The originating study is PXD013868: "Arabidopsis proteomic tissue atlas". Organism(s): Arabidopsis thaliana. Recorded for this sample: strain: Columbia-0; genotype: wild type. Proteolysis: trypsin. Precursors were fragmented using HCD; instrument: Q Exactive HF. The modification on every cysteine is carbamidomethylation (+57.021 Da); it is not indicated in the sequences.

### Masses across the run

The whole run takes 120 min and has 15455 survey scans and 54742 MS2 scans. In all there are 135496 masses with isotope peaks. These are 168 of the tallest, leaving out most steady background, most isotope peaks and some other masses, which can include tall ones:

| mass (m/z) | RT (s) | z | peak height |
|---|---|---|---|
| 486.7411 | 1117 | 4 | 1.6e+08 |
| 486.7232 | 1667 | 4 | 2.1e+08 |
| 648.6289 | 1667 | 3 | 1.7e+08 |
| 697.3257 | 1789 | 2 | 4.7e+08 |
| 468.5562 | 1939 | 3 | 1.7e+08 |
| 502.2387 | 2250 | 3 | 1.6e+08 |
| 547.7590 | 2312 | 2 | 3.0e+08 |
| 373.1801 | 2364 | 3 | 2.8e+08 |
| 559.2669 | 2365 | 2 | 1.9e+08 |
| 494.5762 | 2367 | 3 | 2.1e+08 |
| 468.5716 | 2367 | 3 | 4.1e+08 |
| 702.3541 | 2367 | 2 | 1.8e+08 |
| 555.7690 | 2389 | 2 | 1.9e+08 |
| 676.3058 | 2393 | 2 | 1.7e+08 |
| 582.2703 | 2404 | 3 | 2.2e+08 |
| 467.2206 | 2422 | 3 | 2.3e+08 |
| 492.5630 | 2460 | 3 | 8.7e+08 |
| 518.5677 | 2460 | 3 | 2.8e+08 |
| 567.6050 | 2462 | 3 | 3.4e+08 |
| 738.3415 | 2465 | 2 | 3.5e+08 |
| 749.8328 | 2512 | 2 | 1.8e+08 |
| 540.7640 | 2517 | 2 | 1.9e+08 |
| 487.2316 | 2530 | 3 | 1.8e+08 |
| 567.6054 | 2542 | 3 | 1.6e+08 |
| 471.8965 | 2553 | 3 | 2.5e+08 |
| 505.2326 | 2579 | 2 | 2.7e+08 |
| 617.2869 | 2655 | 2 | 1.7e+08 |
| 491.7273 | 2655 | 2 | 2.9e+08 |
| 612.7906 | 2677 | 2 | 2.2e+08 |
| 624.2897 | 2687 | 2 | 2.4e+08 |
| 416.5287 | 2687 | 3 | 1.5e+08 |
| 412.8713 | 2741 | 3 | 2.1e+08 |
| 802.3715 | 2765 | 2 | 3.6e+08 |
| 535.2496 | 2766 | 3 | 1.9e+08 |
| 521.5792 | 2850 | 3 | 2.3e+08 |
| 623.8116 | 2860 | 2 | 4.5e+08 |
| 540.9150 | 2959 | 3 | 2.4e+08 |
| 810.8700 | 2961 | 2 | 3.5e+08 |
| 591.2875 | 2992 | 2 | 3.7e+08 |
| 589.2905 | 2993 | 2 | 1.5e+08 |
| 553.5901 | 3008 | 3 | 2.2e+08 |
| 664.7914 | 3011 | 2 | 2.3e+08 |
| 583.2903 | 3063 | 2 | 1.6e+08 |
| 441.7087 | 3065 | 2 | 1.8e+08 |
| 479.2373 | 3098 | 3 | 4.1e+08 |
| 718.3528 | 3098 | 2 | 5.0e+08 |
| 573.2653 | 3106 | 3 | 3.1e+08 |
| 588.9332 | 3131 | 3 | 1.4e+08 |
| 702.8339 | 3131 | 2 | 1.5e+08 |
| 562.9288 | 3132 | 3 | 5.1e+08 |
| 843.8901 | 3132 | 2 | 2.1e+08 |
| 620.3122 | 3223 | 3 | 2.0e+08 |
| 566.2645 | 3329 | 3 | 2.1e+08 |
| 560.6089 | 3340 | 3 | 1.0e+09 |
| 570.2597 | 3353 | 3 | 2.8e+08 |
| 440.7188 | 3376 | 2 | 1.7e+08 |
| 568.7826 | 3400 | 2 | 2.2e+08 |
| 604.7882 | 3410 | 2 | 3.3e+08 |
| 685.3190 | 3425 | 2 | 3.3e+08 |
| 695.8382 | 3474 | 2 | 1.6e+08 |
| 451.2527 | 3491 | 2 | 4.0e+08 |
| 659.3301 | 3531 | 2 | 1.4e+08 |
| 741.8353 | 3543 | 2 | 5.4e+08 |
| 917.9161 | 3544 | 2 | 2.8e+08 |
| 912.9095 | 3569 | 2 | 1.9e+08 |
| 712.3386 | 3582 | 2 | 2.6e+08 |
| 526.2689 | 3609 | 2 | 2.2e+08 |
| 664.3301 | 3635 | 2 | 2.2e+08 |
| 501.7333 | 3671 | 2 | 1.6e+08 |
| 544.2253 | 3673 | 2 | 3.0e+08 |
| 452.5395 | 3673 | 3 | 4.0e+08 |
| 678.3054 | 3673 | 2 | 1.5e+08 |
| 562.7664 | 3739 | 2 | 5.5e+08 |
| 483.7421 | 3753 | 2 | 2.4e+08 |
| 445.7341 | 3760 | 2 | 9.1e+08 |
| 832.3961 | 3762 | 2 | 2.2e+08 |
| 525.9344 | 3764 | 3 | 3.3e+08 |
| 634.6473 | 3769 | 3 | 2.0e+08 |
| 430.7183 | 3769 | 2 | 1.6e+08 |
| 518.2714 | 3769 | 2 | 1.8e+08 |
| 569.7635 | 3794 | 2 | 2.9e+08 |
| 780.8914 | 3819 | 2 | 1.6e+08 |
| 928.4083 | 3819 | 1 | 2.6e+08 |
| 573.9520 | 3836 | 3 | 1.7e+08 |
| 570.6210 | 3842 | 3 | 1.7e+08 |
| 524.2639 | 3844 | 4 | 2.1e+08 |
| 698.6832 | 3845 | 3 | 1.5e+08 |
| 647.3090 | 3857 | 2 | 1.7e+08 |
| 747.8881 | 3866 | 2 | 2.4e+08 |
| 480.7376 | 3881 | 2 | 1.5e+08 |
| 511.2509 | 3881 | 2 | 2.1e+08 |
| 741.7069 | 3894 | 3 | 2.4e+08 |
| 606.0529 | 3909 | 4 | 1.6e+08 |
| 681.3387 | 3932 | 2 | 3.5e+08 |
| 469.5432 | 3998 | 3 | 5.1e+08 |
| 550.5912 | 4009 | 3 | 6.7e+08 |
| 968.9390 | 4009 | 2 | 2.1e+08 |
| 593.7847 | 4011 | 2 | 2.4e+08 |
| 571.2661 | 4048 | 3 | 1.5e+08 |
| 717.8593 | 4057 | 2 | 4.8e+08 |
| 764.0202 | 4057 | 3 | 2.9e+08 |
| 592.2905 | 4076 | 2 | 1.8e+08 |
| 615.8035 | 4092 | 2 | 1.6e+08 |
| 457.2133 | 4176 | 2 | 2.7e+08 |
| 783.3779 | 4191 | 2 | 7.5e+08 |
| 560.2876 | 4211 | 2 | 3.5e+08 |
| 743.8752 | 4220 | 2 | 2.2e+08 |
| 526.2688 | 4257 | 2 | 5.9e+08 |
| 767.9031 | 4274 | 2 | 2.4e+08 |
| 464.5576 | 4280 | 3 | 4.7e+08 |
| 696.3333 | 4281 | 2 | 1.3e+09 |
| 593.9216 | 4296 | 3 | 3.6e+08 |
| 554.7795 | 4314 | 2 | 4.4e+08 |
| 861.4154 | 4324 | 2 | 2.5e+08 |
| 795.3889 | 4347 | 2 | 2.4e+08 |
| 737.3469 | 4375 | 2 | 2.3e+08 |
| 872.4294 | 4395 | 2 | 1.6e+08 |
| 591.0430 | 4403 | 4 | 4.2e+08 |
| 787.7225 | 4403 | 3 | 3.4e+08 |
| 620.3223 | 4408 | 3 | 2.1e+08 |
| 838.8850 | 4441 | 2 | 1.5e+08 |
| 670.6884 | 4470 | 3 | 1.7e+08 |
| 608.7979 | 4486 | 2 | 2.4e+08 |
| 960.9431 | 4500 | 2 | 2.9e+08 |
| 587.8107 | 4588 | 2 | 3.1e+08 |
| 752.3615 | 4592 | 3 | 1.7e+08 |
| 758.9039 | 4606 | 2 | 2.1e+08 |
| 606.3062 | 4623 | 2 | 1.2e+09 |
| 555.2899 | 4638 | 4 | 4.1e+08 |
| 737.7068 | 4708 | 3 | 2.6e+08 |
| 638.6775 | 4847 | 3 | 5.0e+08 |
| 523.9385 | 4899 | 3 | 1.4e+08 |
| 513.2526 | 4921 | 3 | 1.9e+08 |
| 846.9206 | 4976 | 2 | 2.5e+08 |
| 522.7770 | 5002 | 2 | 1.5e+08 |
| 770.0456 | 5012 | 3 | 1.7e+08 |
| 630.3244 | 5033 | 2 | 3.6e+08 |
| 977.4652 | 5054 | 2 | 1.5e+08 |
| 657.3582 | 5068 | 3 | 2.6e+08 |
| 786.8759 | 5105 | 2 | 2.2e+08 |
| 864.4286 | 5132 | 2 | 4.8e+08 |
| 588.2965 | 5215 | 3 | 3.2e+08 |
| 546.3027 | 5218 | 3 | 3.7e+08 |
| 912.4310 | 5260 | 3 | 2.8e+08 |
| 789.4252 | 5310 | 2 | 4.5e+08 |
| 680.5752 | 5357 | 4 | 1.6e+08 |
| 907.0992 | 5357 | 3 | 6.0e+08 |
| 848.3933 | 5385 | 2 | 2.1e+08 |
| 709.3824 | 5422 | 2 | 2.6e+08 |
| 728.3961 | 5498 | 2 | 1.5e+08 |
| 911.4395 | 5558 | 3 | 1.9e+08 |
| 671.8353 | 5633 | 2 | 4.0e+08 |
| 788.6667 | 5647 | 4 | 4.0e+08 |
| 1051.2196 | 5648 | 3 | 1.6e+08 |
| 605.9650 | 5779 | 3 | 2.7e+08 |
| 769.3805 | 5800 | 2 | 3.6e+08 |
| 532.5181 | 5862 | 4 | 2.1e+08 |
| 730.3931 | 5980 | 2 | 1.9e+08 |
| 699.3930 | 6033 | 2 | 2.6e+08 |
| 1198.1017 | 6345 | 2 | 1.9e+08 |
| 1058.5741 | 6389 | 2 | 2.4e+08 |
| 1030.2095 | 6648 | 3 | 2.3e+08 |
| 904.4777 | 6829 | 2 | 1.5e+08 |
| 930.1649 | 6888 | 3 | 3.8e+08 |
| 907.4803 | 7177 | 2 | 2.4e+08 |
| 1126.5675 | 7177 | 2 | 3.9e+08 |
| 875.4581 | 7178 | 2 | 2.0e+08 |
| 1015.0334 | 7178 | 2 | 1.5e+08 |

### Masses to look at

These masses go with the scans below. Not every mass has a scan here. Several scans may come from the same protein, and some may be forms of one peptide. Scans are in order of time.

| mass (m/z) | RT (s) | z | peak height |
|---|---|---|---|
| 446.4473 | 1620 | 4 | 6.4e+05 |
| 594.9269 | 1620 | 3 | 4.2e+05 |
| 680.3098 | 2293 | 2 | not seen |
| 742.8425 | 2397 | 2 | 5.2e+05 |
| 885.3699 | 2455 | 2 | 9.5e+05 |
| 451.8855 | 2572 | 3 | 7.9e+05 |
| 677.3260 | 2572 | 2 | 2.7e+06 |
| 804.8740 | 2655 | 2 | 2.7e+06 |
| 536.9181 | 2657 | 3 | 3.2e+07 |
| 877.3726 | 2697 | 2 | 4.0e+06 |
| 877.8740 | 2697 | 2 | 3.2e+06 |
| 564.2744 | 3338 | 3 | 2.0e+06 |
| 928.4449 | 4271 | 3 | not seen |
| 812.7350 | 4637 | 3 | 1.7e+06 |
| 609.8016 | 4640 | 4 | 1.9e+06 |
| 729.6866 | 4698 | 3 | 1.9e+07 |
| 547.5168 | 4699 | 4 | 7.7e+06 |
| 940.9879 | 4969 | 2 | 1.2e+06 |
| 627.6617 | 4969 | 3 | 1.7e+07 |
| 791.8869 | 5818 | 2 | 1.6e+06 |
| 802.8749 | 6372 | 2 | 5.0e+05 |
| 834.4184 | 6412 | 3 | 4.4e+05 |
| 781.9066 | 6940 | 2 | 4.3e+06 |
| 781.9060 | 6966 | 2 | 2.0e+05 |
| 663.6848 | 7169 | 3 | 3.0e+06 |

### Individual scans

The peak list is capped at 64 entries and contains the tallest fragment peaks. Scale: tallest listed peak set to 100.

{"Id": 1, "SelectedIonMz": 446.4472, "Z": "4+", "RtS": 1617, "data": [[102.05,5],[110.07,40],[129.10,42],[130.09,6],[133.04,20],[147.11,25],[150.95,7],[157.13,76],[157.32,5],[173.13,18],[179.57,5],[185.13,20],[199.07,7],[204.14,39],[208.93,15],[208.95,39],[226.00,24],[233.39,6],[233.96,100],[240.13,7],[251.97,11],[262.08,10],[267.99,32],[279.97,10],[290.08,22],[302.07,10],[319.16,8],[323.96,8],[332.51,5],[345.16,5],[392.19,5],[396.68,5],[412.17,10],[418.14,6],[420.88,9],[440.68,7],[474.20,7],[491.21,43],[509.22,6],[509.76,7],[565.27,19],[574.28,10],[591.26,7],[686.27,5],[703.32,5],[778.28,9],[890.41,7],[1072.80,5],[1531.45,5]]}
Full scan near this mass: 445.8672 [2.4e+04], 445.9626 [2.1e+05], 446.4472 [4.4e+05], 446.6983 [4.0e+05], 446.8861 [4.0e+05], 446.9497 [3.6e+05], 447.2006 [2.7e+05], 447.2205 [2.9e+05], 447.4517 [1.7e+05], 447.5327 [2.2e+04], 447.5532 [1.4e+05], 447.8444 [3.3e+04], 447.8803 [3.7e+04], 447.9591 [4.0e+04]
Fragment annotation: y1 +K (147.11) | y2 +G (204.14) | y3 +D (319.16) | y6 +DHD (686.27) | y7++ +H (412.17) | y8++ +G (440.68) | y9++ +T (491.21) | y11++ +TV (591.26) | b2 +AI (185.13) | b3 +C (345.16) | b4 +E (474.20) | y1-H2O (129.10) | y1-NH3 (130.09) | a2 (157.13) | int CEQ (418.14) | immonium E (102.05) | immonium H (110.07) | immonium C(cam) (133.04)
Assignment: AICEQTVTGHDHDDGK - 99%
Source protein: Calmodulin binding protein PICBP (PICBP, A0A1P8BH59)

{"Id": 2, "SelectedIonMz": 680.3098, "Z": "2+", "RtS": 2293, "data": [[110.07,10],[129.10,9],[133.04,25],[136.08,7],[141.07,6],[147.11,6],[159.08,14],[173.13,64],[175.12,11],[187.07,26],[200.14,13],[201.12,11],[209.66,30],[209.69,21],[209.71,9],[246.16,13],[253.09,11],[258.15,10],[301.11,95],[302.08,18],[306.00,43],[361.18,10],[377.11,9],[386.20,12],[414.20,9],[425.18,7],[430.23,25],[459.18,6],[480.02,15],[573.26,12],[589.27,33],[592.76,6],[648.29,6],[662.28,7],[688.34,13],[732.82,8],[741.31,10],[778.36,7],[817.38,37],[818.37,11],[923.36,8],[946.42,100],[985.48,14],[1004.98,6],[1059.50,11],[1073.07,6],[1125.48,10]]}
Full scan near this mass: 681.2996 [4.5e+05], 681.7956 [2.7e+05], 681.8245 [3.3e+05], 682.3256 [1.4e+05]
Fragment annotation: y1 +R (175.12) | y2 +A (246.16) | y3 +D (361.18) | y5 +NN (589.27) | y6 +V (688.34) | y7 +E (817.38) | y8 +E (946.42) | y9 +I (1059.50) | b2 +DA (187.07) | b3 +N (301.11) | b4 +I (414.20) | a2 (159.08) | a4 (386.20)
Assignment: DANIEEVNNDAR - 99%
Source protein: Varicose-related protein (VCR, Q9LTT9)

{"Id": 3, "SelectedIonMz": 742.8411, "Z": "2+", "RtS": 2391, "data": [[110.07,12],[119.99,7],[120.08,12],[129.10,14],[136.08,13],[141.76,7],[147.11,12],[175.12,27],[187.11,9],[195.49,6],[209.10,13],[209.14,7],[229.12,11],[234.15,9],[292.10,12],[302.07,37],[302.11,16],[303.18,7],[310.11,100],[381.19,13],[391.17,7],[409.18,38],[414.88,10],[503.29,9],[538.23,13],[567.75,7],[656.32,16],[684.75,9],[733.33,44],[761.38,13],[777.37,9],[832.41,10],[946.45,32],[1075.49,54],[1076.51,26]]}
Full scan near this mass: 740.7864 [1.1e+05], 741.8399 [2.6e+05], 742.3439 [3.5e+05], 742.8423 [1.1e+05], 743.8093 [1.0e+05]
Fragment annotation: none made
Assignment: unknown

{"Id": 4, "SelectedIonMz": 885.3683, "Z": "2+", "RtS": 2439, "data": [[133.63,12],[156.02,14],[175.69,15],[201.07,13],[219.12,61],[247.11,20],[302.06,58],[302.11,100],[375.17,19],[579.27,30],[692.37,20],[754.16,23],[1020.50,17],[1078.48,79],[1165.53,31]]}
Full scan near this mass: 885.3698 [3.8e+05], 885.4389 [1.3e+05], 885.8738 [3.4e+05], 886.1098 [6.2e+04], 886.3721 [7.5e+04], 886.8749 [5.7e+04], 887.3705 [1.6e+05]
Fragment annotation: y5 (579.27) | y6 +I (692.37) | y9 +PCE (1078.48) | y10 +S (1165.53) | b2 +M(+15.99)V (247.11) | b3 +Q (375.17) | a2 (219.12)
Assignment: M(+15.99)VQDDSPCEISTSER - 90%
Source protein: Small RNA degrading nuclease 3 (SDN3, Q8RXK2)

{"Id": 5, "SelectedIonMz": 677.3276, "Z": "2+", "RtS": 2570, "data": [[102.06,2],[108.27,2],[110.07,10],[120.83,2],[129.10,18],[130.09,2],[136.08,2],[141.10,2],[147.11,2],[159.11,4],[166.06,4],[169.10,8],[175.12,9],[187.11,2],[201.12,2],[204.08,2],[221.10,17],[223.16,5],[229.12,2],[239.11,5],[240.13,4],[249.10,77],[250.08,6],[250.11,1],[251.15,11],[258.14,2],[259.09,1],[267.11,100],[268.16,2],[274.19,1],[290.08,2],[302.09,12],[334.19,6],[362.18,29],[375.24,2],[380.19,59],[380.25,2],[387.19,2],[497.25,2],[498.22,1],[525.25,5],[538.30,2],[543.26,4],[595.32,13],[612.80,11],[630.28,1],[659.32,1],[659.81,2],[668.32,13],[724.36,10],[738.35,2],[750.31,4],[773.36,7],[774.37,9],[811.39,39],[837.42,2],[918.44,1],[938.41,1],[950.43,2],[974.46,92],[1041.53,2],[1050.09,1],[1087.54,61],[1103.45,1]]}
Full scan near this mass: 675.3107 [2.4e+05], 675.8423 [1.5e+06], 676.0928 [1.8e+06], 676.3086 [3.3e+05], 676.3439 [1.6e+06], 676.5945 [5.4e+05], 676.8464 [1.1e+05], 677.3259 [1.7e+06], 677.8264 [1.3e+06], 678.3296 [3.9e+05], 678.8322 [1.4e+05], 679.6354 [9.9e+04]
Fragment annotation: y1 +R (175.12) | y2 +V (274.19) | y3 +T (375.24) | y4 +Y (538.30) | y5 +G (595.32) | y6 +E (724.36) | y7 +S (811.39) | y8 +Y (974.46) | y9 +I (1087.54) | y10++ +H (612.80) | b2 +EH (267.11) | b3 +I (380.19) | b4 +Y (543.26) | b2-H2O (249.10) | b3-H2O (362.18) | b4-H2O (525.25) | a1 (102.06) | a2 (239.11) | parent-H2O++ (668.32) | int TV (201.12) | int HI-CO (223.16) | int HI (251.15) | immonium H (110.07) | immonium Y (136.08)
Assignment: EHIYSEGYTVR - 99%
Source protein: hypothetical protein (AT9943_LOCUS15123, A0A7G2F1N4)

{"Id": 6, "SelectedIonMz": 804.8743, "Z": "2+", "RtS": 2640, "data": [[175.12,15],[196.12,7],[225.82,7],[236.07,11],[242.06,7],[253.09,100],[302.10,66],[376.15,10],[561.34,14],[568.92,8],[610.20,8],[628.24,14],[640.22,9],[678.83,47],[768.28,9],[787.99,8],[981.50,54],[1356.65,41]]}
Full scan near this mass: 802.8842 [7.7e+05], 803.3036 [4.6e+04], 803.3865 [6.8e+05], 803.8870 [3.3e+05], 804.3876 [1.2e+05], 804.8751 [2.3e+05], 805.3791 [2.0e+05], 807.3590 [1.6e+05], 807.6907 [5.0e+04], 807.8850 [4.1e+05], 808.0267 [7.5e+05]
Fragment annotation: y1 +R (175.12) | y5 (561.34) | y12 (1356.65) | y12++ (678.83) | b2 +DH (253.09) | b5 +PYD (628.24) | int PYD (376.15)
Assignment: DHPYDPAHDSVLSR - 90%
Source protein: V-type proton ATPase subunit F (VHA-F, Q9ZQX4)

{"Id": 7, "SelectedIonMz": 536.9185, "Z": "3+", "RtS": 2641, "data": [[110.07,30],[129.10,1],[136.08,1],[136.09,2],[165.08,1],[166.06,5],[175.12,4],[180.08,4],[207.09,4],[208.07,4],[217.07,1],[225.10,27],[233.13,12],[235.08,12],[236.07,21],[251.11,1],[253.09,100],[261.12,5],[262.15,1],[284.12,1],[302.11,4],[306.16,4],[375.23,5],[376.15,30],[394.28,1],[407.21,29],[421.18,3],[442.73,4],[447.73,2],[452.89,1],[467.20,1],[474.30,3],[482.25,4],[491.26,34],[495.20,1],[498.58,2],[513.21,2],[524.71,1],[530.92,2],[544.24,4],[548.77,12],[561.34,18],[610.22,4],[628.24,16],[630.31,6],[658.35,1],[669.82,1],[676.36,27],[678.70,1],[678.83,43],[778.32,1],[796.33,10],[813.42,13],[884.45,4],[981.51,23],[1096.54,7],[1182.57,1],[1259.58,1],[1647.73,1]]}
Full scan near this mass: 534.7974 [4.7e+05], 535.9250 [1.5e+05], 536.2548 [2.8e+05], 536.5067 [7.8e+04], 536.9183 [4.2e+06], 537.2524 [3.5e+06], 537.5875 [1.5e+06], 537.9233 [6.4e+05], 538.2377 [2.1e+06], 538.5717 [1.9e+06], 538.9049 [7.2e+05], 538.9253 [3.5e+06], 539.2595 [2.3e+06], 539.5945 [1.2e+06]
The same neutral mass as scan 6, at another charge and at about the same time. The peaks in common include scan 6's b2, b5, y1, y5 and y12++.
Fragment annotation: y1 +R (175.12) | y2 +S (262.15) | y3 +L (375.23) | y4 +V (474.30) | y5 +S (561.34) | y6 +D (676.36) | y7 +H (813.42) | y7++ (407.21) | y8 +A (884.45) | y8++ (442.73) | y9 +P (981.51) | y9++ (491.26) | y10 +D (1096.54) | y10++ (548.77) | y11++ +Y (630.31) | y12++ +P (678.83) | y12+++ (452.89) | y13+++ +H (498.58) | b2 +DH (253.09) | b4 +PY (513.21) | b5 +D (628.24) | b7 +PA (796.33) | b8++ +H (467.20) | b9++ +D (524.71) | y6-H2O (658.35) | y9-H2O++ (482.25) | y12-H2O++ (669.82) | b2-H2O (235.08) | b4-H2O (495.20) | b5-H2O (610.22) | b7-H2O (778.32) | a2 (225.10) | parent-H2O+++ (530.92) | int PY-CO (233.13) | int PY (261.12) | int DPA (284.12) | int PAH (306.16) | int PYD (376.15) | int DPAH (421.18) | int PYDPA (544.24) | immonium H (110.07) | immonium Y (136.08)
Assignment: DHPYDPAHDSVLSR - 99%
Source protein: V-type proton ATPase subunit F (VHA-F, Q9ZQX4)

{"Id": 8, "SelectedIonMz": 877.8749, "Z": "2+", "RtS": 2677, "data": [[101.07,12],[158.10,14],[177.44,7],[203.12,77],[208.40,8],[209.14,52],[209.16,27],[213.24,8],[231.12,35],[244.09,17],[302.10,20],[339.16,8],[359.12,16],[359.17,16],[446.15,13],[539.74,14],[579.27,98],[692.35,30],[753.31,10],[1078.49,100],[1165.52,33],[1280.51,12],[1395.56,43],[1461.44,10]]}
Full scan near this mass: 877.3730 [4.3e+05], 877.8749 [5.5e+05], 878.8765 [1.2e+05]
Fragment annotation: y5 (579.27) | y6 +I (692.35) | y9 +PCE (1078.49) | y9++ (539.74) | y10 +S (1165.52) | y12 +DD (1395.56) | b2 +MV (231.12) | b3 +Q (359.17) | y13-H2O++ (753.31) | a2 (203.12) | int QD (244.09) | int QDD (359.12) | int QDDS (446.15) | immonium Q (101.07)
Assignment: MVQDDSPCEISTSER isolated at M+1 - 90%
Source protein: Small RNA degrading nuclease 3 (SDN3, Q8RXK2)

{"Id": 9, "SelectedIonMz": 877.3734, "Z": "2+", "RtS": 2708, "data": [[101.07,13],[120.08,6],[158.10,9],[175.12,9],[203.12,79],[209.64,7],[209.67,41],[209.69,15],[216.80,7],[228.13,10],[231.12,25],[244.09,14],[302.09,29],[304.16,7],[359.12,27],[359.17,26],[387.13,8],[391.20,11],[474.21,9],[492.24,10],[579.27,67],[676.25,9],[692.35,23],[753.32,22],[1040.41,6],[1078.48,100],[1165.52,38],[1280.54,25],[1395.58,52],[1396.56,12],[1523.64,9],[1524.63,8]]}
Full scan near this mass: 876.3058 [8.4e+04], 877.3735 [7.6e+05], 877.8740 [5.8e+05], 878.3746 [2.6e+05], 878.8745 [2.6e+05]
Compared with scan 4, the neutral mass is about 15.99 Da lighter. Shared peaks include scan 4's y5, y6, y9 and y10. Moved by the same mass: that scan's b2 to 231.12, b3 to 359.17.
Fragment annotation: y1 +R (175.12) | y2 +E (304.16) | y3 +S (391.20) | y4 +T (492.24) | y5 +S (579.27) | y6 +I (692.35) | y9 +PCE (1078.48) | y10 +S (1165.52) | y11 +D (1280.54) | y12 +D (1395.58) | y13 +Q (1523.64) | b2 +MV (231.12) | b3 +Q (359.17) | b4 +D (474.21) | b6 +DS (676.25) | y13-H2O++ (753.32) | a2 (203.12) | int VQ (228.13) | int QD (244.09) | int QDD (359.12) | immonium Q (101.07)
Assignment: MVQDDSPCEISTSER - 99%
Source protein: Small RNA degrading nuclease 3 (SDN3, Q8RXK2)

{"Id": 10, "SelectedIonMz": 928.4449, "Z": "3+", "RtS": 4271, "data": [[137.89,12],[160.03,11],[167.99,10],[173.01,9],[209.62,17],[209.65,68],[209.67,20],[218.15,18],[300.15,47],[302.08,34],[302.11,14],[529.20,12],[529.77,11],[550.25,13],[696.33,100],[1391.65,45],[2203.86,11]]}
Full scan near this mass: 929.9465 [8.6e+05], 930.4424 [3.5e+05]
Fragment annotation: none made
Assignment: unknown

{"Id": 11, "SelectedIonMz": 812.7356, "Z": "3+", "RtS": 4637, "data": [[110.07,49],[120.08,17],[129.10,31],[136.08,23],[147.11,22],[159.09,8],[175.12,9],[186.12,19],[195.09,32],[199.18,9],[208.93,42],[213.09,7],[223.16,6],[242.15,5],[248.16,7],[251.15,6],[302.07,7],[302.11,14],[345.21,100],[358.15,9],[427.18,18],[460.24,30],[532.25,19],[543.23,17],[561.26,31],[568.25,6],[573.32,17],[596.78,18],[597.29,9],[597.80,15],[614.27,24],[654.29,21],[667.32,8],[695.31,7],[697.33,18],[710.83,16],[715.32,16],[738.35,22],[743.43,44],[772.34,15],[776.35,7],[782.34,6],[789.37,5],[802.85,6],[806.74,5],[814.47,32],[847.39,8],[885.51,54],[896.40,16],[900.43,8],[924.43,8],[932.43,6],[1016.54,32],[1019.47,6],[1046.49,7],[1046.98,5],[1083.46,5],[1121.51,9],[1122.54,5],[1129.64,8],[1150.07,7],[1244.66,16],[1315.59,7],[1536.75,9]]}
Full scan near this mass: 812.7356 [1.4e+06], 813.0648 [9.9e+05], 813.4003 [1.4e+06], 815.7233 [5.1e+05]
Fragment annotation: y1 +K (147.11) | y2 +T (248.16) | y3 +P (345.21) | y4 +D (460.24) | y5 +I (573.32) | y7 +GI (743.43) | y8 +A (814.47) | y9 +A (885.51) | y10 +M (1016.54) | y11 +L (1129.64) | y12 +D (1244.66) | y14 +YE (1536.75) | y22++ (1150.07) | b2 +HG (195.09) | b3 +Y (358.15) | b5 +NA (543.23) | b6 +A (614.27) | b7 +T (715.32) | b8 +G (772.34) | b9 +K (900.43) | b10++ +Y (532.25) | b11++ +E (596.78) | b12++ +D (654.29) | b13++ +L (710.83) | b14++ +M (776.35) | b16++ +AA (847.39) | b18++ +GI (932.43) | b20++ +ID (1046.49) | y1-H2O (129.10) | b15-H2O++ (802.85) | parent-H2O+++ (806.74) | int GK (186.12) | int DP (213.09) | int AGI (242.15) | immonium H (110.07) | immonium Y (136.08)
Assignment: HGYNAATGKYEDLMAAGIIDPTK - 99%
Source protein: Chaperonin 60 subunit beta 3, chloroplastic (CPN60B3, C0Z361)

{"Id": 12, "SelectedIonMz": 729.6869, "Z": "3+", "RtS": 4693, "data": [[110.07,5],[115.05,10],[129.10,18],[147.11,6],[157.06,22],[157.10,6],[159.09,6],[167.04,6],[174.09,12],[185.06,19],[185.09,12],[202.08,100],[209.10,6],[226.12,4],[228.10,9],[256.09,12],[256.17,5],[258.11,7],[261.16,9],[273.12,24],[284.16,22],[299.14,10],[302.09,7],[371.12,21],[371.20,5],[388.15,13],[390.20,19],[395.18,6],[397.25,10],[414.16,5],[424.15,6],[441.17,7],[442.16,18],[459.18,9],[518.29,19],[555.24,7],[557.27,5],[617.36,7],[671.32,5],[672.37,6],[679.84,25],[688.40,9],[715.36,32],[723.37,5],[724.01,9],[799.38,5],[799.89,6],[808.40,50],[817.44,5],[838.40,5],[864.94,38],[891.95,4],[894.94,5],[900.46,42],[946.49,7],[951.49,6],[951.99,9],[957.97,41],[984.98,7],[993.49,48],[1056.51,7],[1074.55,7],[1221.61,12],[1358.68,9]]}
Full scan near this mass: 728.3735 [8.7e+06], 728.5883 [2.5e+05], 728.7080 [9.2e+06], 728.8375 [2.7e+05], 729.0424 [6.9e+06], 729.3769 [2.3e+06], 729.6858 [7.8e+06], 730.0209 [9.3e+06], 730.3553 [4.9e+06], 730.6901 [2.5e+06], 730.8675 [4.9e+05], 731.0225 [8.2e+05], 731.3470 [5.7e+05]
Fragment annotation: y1 +K (147.11) | y3 +NE (390.20) | y4 +K (518.29) | y5 +V (617.36) | y6 +A (688.40) | y7 +E (817.44) | y8 +E (946.49) | y9 +Q (1074.55) | y10 +F (1221.61) | y11 +H (1358.68) | y11++ (679.84) | y12++ +A (715.36) | y13++ +W (808.40) | y14++ +L (864.94) | y15++ +A (900.46) | y16++ +D (957.97) | y17++ +A (993.49) | b2 +SN (202.08) | b3 +A (273.12) | b4 +D (388.15) | b5 +A (459.18) | y1-H2O (129.10) | y11-NH3++ (671.32) | y13-NH3++ (799.89) | y15-NH3++ (891.95) | y17-NH3++ (984.98) | b2-NH3 (185.06) | b3-NH3 (256.09) | b4-NH3 (371.12) | b5-H2O (441.17) | b5-NH3 (442.16) | b6-NH3 (555.24) | a2 (174.09) | parent-NH3+++ (724.01) | int AH (209.10) | int QE (258.11) | int WAH (395.18) | immonium H (110.07) | immonium W (159.09)
Assignment: SNADALWAHFQEEAVKNEK - 99%
Source protein: Varicose-related protein (VCR, Q9LTT9)

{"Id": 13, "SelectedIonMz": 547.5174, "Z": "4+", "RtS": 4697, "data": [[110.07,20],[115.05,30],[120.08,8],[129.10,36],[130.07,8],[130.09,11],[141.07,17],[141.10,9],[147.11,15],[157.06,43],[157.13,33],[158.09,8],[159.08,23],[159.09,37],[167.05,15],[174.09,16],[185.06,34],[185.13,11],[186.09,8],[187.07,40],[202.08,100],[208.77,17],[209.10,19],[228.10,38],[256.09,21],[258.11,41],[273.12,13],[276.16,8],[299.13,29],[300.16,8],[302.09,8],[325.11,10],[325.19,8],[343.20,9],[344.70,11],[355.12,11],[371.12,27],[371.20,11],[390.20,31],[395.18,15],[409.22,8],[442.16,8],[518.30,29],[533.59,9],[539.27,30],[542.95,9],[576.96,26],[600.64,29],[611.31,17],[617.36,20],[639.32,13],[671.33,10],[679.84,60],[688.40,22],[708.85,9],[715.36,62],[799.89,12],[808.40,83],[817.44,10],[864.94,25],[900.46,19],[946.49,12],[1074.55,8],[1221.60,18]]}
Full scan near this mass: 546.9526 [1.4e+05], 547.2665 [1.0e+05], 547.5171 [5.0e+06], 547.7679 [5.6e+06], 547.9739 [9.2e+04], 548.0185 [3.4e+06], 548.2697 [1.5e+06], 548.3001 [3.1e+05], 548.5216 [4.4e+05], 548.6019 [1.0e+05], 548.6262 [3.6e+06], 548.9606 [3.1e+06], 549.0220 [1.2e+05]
The same neutral mass as scan 12, in a different charge state and at about the same time. Shared peaks include that scan's y8, y9, y10, y11++, y12++, y13++, y14++ and y15++.
Fragment annotation: y1 +K (147.11) | y2 +E (276.16) | y3 +N (390.20) | y4 +K (518.30) | y5 +V (617.36) | y6 +A (688.40) | y6++ (344.70) | y7 +E (817.44) | y7++ (409.22) | y8 +E (946.49) | y9 +Q (1074.55) | y10 +F (1221.60) | y10++ (611.31) | y11++ +H (679.84) | y12++ +A (715.36) | y13++ +W (808.40) | y13+++ (539.27) | y14++ +L (864.94) | y14+++ (576.96) | y15++ +A (900.46) | y15+++ (600.64) | b2 +SN (202.08) | b3 +A (273.12) | y1-H2O (129.10) | y1-NH3 (130.09) | y11-NH3++ (671.33) | y13-NH3++ (799.89) | b2-NH3 (185.06) | b3-NH3 (256.09) | b4-NH3 (371.12) | b5-NH3 (442.16) | a2 (174.09) | int AL-CO (157.13) | int NA-CO (158.09) | int AD-CO (159.08) | int AL (185.13) | int NA (186.09) | int AD (187.07) | int AH (209.10) | int QE (258.11) | int WAH (395.18) | immonium H (110.07) | immonium F (120.08) | immonium W (159.09)
Assignment: SNADALWAHFQEEAVKNEK - 99%
Source protein: Varicose-related protein (VCR, Q9LTT9)

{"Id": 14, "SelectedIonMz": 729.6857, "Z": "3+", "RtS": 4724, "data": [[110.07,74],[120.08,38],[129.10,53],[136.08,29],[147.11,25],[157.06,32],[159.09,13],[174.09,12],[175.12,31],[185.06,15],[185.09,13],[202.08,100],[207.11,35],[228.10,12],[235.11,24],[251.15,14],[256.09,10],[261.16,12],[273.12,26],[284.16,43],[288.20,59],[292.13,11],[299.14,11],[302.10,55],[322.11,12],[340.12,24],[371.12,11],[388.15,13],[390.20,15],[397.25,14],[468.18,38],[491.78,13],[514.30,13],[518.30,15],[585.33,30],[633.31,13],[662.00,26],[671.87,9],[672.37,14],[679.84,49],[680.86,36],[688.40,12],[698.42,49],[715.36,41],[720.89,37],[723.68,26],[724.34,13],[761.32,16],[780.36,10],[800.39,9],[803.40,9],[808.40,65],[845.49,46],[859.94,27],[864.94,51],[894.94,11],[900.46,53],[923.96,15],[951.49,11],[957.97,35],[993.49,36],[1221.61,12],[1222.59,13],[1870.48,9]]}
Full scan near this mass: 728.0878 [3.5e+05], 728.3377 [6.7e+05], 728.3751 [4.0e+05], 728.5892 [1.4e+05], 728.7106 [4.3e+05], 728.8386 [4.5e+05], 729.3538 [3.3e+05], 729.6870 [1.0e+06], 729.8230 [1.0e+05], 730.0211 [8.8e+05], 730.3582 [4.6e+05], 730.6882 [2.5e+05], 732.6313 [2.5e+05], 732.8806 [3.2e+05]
Same precursor as scan 12. Shared peaks include that scan's y10, y11++, y12++, y13++, y14++, y15++, y16++ and y17++.
Fragment annotation: y1 +K (147.11) | y3 +NE (390.20) | y4 +K (518.30) | y6 +AV (688.40) | y10 (1221.61) | y11++ +H (679.84) | y12++ +A (715.36) | y13++ +W (808.40) | y14++ +L (864.94) | y15++ +A (900.46) | y16++ +D (957.97) | y17++ +A (993.49) | b2 +SN (202.08) | b3 +A (273.12) | b4 +D (388.15) | y1-H2O (129.10) | b2-NH3 (185.06) | b3-NH3 (256.09) | b4-NH3 (371.12) | a2 (174.09) | parent-H2O+++ (723.68) | immonium H (110.07) | immonium F (120.08) | immonium W (159.09)
Assignment: SNADALWAHFQEEAVKNEK - 99%
Source protein: Varicose-related protein (VCR, Q9LTT9)

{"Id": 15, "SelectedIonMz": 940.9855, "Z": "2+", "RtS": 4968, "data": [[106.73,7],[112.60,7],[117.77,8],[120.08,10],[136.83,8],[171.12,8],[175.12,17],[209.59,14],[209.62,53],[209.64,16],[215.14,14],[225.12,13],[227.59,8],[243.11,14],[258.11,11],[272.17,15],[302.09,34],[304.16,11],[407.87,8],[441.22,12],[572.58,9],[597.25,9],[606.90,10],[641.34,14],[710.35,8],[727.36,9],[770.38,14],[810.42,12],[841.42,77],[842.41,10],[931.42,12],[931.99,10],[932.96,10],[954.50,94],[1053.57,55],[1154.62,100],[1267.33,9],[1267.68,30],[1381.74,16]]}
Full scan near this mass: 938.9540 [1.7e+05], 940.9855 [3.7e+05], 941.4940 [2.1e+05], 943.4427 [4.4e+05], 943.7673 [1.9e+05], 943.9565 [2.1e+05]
Fragment annotation: y1 +R (175.12) | y2 +E (304.16) | y3 +H (441.22) | y5 +TV (641.34) | y6 +E (770.38) | y7 +A (841.42) | y8 +I (954.50) | y9 +V (1053.57) | y10 +T (1154.62) | y11 +L (1267.68) | y12 +N (1381.74) | b6 (727.36) | b2-H2O (225.12) | b5-NH3 (597.25) | a2 (215.14) | parent-H2O++ (931.99) | int QN (243.11) | int EQ (258.11)
Assignment: ELEQNLTVIAETVHER - 99%
Source protein: Uncharacterized protein At2g25800 (At2g25800, O82317)

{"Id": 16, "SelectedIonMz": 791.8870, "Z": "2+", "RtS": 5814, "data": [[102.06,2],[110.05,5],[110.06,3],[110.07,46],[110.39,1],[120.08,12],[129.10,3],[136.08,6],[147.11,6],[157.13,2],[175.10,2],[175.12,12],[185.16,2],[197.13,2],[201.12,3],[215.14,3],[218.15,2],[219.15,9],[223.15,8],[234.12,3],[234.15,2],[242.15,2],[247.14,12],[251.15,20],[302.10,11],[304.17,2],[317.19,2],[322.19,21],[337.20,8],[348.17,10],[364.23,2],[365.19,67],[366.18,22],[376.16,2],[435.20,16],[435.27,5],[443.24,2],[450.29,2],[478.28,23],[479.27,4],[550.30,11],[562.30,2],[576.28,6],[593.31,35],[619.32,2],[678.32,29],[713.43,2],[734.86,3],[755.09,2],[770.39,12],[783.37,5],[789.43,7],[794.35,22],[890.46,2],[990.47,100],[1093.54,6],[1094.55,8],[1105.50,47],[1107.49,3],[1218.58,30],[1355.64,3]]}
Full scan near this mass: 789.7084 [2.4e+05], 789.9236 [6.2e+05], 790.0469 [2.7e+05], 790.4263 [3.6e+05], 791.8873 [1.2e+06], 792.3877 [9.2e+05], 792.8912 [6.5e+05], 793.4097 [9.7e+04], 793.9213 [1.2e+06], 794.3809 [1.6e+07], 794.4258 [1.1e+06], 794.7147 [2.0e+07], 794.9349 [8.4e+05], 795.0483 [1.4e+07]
Fragment annotation: y1 +R (175.12) | y3 +ME (435.20) | y6 +PFD (794.35) | y8 +PV (990.47) | y9 +D (1105.50) | y10 +L (1218.58) | y11 +H (1355.64) | y11++ (678.32) | y12++ +I (734.86) | b3 +(+43.01)-AIH (365.19) | b4 +L (478.28) | b5 +D (593.31) | b7 +PV (789.43) | a3 (337.20) | a4 (450.29) | parent-NH3++ (783.37) | int PV (197.13) | int IH-CO (223.15) | int IH (251.15) | int HLD (366.18) | immonium E (102.06) | immonium H (110.07) | immonium F (120.08)
Assignment: (+43.01)-AIHLDPVPFDMER - 80% / something unlisted - 20%
Source protein: Long chain acyl-CoA synthetase 4 (LACS4, Q9T0A0), if the peptide is right

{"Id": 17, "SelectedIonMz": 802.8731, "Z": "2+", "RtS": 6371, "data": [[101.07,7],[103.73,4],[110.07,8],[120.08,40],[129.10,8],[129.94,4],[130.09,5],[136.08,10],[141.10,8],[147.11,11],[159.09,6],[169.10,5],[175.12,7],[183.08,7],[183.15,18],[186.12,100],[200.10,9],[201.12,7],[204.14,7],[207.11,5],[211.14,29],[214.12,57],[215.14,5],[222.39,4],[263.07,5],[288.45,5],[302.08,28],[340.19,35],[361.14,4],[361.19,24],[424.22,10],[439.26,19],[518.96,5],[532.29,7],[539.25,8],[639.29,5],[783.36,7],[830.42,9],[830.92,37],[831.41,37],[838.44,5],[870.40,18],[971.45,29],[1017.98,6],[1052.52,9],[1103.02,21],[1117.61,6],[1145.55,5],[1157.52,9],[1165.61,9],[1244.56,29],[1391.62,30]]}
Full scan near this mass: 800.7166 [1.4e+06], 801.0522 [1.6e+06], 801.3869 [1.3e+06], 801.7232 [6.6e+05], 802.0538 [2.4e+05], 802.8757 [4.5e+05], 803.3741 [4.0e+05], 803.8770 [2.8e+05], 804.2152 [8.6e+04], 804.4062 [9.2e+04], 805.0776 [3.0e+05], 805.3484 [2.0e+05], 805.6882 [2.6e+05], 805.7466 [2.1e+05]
Fragment annotation: y1 +K (147.11) | y2 +G (204.14) | y4 +GY (424.22) | y5 +D (539.25) | y7 +MI (783.36) | y8 +S (870.40) | y9 +T (971.45) | y10 +W (1157.52) | y11 +S (1244.56) | y12 +F (1391.62) | b2 +NV (214.12) | b3 +F (361.19) | y1-H2O (129.10) | y1-NH3 (130.09) | a2 (186.12) | immonium F (120.08) | immonium Y (136.08) | immonium W (159.09)
Assignment: NVFSWTSMIDGYGK - 99%
Source protein: Pentatricopeptide repeat-containing protein At1g28690, mitochondrial (PCMP-E34, Q1PFQ9)

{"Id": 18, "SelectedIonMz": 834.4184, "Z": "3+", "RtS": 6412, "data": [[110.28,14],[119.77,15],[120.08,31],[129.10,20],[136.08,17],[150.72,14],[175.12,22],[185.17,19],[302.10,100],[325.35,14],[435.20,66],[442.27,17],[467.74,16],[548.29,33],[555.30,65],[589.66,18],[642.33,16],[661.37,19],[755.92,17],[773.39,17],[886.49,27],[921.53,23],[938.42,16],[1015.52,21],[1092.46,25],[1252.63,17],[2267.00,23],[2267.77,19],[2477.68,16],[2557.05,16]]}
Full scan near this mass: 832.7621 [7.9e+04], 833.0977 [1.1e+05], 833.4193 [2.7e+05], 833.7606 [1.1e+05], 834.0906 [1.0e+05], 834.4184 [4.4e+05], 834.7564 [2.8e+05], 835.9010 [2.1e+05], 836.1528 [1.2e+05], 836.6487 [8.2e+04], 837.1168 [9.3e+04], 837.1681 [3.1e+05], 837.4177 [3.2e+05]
Fragment annotation: y4 (548.29) | y5 +L (661.37) | y7 +FL (921.53) | b3 +DRY (435.20) | b6 +PQL (773.39) | b7 +I (886.49) | b8 +E (1015.52) | y1-H2O (129.10) | immonium F (120.08) | immonium Y (136.08)
Assignment: DRYPQLIEGGSEAYFLLICQK isolated at M+1 - 90%
Source protein: hypothetical protein (AT9943_LOCUS15123, A0A7G2F1N4)

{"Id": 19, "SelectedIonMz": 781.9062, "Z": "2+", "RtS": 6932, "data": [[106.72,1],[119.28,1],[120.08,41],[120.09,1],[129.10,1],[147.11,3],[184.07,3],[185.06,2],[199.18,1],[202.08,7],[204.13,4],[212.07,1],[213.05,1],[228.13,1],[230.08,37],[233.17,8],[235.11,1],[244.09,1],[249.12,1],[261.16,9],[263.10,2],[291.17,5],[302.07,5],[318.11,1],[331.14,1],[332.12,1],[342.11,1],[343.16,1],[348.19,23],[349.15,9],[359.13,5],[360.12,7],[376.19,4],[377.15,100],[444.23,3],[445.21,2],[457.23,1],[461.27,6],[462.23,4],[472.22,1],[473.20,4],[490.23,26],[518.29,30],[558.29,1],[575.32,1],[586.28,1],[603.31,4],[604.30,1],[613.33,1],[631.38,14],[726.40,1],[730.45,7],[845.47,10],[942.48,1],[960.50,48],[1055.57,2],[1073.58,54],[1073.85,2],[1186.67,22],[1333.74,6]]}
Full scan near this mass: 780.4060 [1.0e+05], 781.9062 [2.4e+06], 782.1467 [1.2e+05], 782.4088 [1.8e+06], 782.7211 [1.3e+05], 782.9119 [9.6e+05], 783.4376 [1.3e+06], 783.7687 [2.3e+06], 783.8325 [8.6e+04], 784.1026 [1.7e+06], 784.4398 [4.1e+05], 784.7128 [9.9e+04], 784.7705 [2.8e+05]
Fragment annotation: y1 +K (147.11) | y2 +G (204.13) | y3 +S (291.17) | y4 +G (348.19) | y5 +L (461.27) | y6 +G (518.29) | y7 +L (631.38) | y8 +V (730.45) | y9 +D (845.47) | y10 +D (960.50) | y11 +I (1073.58) | y12 +L (1186.67) | y13 +F (1333.74) | b2 +ND (230.08) | b3 +F (377.15) | b4 +L (490.23) | b5 +I (603.31) | y1-H2O (129.10) | y10-H2O (942.48) | y11-H2O (1055.57) | b2-H2O (212.07) | b2-NH3 (213.05) | b3-H2O (359.13) | b3-NH3 (360.12) | b4-H2O (472.22) | b4-NH3 (473.20) | b5-NH3 (586.28) | a2 (202.08) | a3 (349.15) | a4 (462.23) | a5 (575.32) | int GLG (228.13) | int FL-CO (233.17) | int DF-CO (235.11) | int FL (261.16) | int DF (263.10) | int DFL (376.19) | int LIDD (457.23) | immonium F (120.08)
Assignment: NDFLIDDVLGLGSGK - 99%
Source protein: At3g27230 (At3g27230, Q9LK30)

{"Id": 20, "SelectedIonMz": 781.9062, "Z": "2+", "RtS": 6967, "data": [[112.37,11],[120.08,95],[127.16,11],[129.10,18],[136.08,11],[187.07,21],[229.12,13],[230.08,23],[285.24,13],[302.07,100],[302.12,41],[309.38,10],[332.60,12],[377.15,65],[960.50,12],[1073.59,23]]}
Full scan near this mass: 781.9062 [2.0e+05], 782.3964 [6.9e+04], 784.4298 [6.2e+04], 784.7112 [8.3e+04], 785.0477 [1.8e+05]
Same precursor as scan 19. The peaks in common include that scan's b2, b3, y10 and y11.
Fragment annotation: y10 (960.50) | y11 +I (1073.59) | b2 +ND (230.08) | b3 +F (377.15) | y1-H2O (129.10) | int ID (229.12) | immonium F (120.08)
Assignment: NDFLIDDVLGLGSGK - 90%
Source protein: At3g27230 (At3g27230, Q9LK30)

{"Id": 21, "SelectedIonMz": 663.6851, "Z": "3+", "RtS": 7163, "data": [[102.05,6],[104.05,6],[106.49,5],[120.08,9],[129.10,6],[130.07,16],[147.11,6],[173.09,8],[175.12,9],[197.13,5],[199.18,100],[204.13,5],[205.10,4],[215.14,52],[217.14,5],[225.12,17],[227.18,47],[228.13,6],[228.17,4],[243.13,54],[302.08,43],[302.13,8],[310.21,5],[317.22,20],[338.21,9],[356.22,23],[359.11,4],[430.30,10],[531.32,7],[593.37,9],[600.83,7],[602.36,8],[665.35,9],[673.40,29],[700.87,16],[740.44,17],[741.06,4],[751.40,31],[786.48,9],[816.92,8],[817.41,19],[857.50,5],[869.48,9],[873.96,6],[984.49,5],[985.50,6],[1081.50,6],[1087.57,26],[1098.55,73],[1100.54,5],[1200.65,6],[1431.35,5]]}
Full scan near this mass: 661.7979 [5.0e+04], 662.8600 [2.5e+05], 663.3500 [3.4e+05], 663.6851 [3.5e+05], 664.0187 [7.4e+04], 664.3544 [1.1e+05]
Fragment annotation: y1 +R (175.12) | y4 +LKD (531.32) | y5 +A (602.36) | y6 +A (673.40) | y7 +I (786.48) | y10 +DDA (1087.57) | y11 +I (1200.65) | y11++ (600.83) | y12++ +E (665.35) | y13++ +A (700.87) | y14++ +T (751.40) | y15++ +M (816.92) | b2 +EL (243.13) | b3 +I (356.22) | b2-H2O (225.12) | b3-H2O (338.21) | a1 (102.05) | a2 (215.14) | int TA (173.09) | int LI-CO (199.18) | int LI (227.18) | int TAE (302.13) | immonium M (104.05) | y15++ 13C (817.41)
Assignment: ELIMTAEIDDAIAALKDR isolated at M+1 - 99%
Source protein: hypothetical protein (AT9943_LOCUS15123, A0A7G2F1N4)

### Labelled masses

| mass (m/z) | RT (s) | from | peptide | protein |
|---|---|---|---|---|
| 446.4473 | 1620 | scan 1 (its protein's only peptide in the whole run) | AICEQTVTGHDHDDGK | PICBP (rests on one peptide) |
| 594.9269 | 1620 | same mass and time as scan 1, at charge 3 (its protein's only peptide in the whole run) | AICEQTVTGHDHDDGK | PICBP (rests on one peptide) |
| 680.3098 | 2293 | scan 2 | DANIEEVNNDAR | VCR |
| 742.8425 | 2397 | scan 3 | unassigned | - |
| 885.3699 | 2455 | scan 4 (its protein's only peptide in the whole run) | M(+15.99)VQDDSPCEISTSER | SDN3 (rests on one peptide) |
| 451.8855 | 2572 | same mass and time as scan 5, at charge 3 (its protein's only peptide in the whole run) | EHIYSEGYTVR | hypothetical protein (A0A7G2F1N4) (rests on one peptide) |
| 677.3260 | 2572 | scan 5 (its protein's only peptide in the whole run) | EHIYSEGYTVR | hypothetical protein (A0A7G2F1N4) (rests on one peptide) |
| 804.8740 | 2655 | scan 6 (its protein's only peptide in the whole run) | DHPYDPAHDSVLSR | VHA-F (rests on one peptide) |
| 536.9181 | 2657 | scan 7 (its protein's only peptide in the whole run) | DHPYDPAHDSVLSR | VHA-F (rests on one peptide) |
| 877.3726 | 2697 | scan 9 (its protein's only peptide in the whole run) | MVQDDSPCEISTSER | SDN3 (rests on one peptide) |
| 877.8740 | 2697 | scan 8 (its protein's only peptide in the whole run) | MVQDDSPCEISTSER isolated at M+1 | SDN3 (rests on one peptide) |
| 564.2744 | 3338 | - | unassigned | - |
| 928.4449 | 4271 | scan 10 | unassigned | - |
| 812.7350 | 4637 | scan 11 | HGYNAATGKYEDLMAAGIIDPTK | CPN60B3 |
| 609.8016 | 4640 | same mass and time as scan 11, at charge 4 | HGYNAATGKYEDLMAAGIIDPTK | CPN60B3 |
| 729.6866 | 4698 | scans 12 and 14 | SNADALWAHFQEEAVKNEK | VCR |
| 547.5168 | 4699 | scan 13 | SNADALWAHFQEEAVKNEK | VCR |
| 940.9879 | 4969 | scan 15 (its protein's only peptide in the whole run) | ELEQNLTVIAETVHER | Uncharacterized protein At2g25800 (O82317) (rests on one peptide) |
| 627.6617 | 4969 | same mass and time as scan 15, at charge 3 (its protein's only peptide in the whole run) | ELEQNLTVIAETVHER | Uncharacterized protein At2g25800 (O82317) (rests on one peptide) |
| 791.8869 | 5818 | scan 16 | (+43.01)-AIHLDPVPFDMER (uncertain) | LACS4, if the peptide is right |
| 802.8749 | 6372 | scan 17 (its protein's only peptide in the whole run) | NVFSWTSMIDGYGK | PCMP-E34 (rests on one peptide) |
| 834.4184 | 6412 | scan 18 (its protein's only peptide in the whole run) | DRYPQLIEGGSEAYFLLICQK isolated at M+1 | hypothetical protein (A0A7G2F1N4) (rests on one peptide) |
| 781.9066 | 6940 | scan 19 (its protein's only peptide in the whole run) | NDFLIDDVLGLGSGK | At3g27230 (Q9LK30) (rests on one peptide) |
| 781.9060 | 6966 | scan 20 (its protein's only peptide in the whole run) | NDFLIDDVLGLGSGK | At3g27230 (Q9LK30) (rests on one peptide) |
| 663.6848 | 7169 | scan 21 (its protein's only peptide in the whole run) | ELIMTAEIDDAIAALKDR isolated at M+1 | hypothetical protein (A0A7G2F1N4) (rests on one peptide) |

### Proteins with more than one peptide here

- Scans 2, 12, 13 and 14: 2 peptides of Varicose-related protein (VCR, Q9LTT9). These scans cover residues 761-772 and 973-991 of its 1340 residues.
- Scans 5, 18 and 21: 3 peptides of hypothetical protein (AT9943_LOCUS15123, A0A7G2F1N4). These scans cover residues 159-169 and 336-372 of its 475 residues.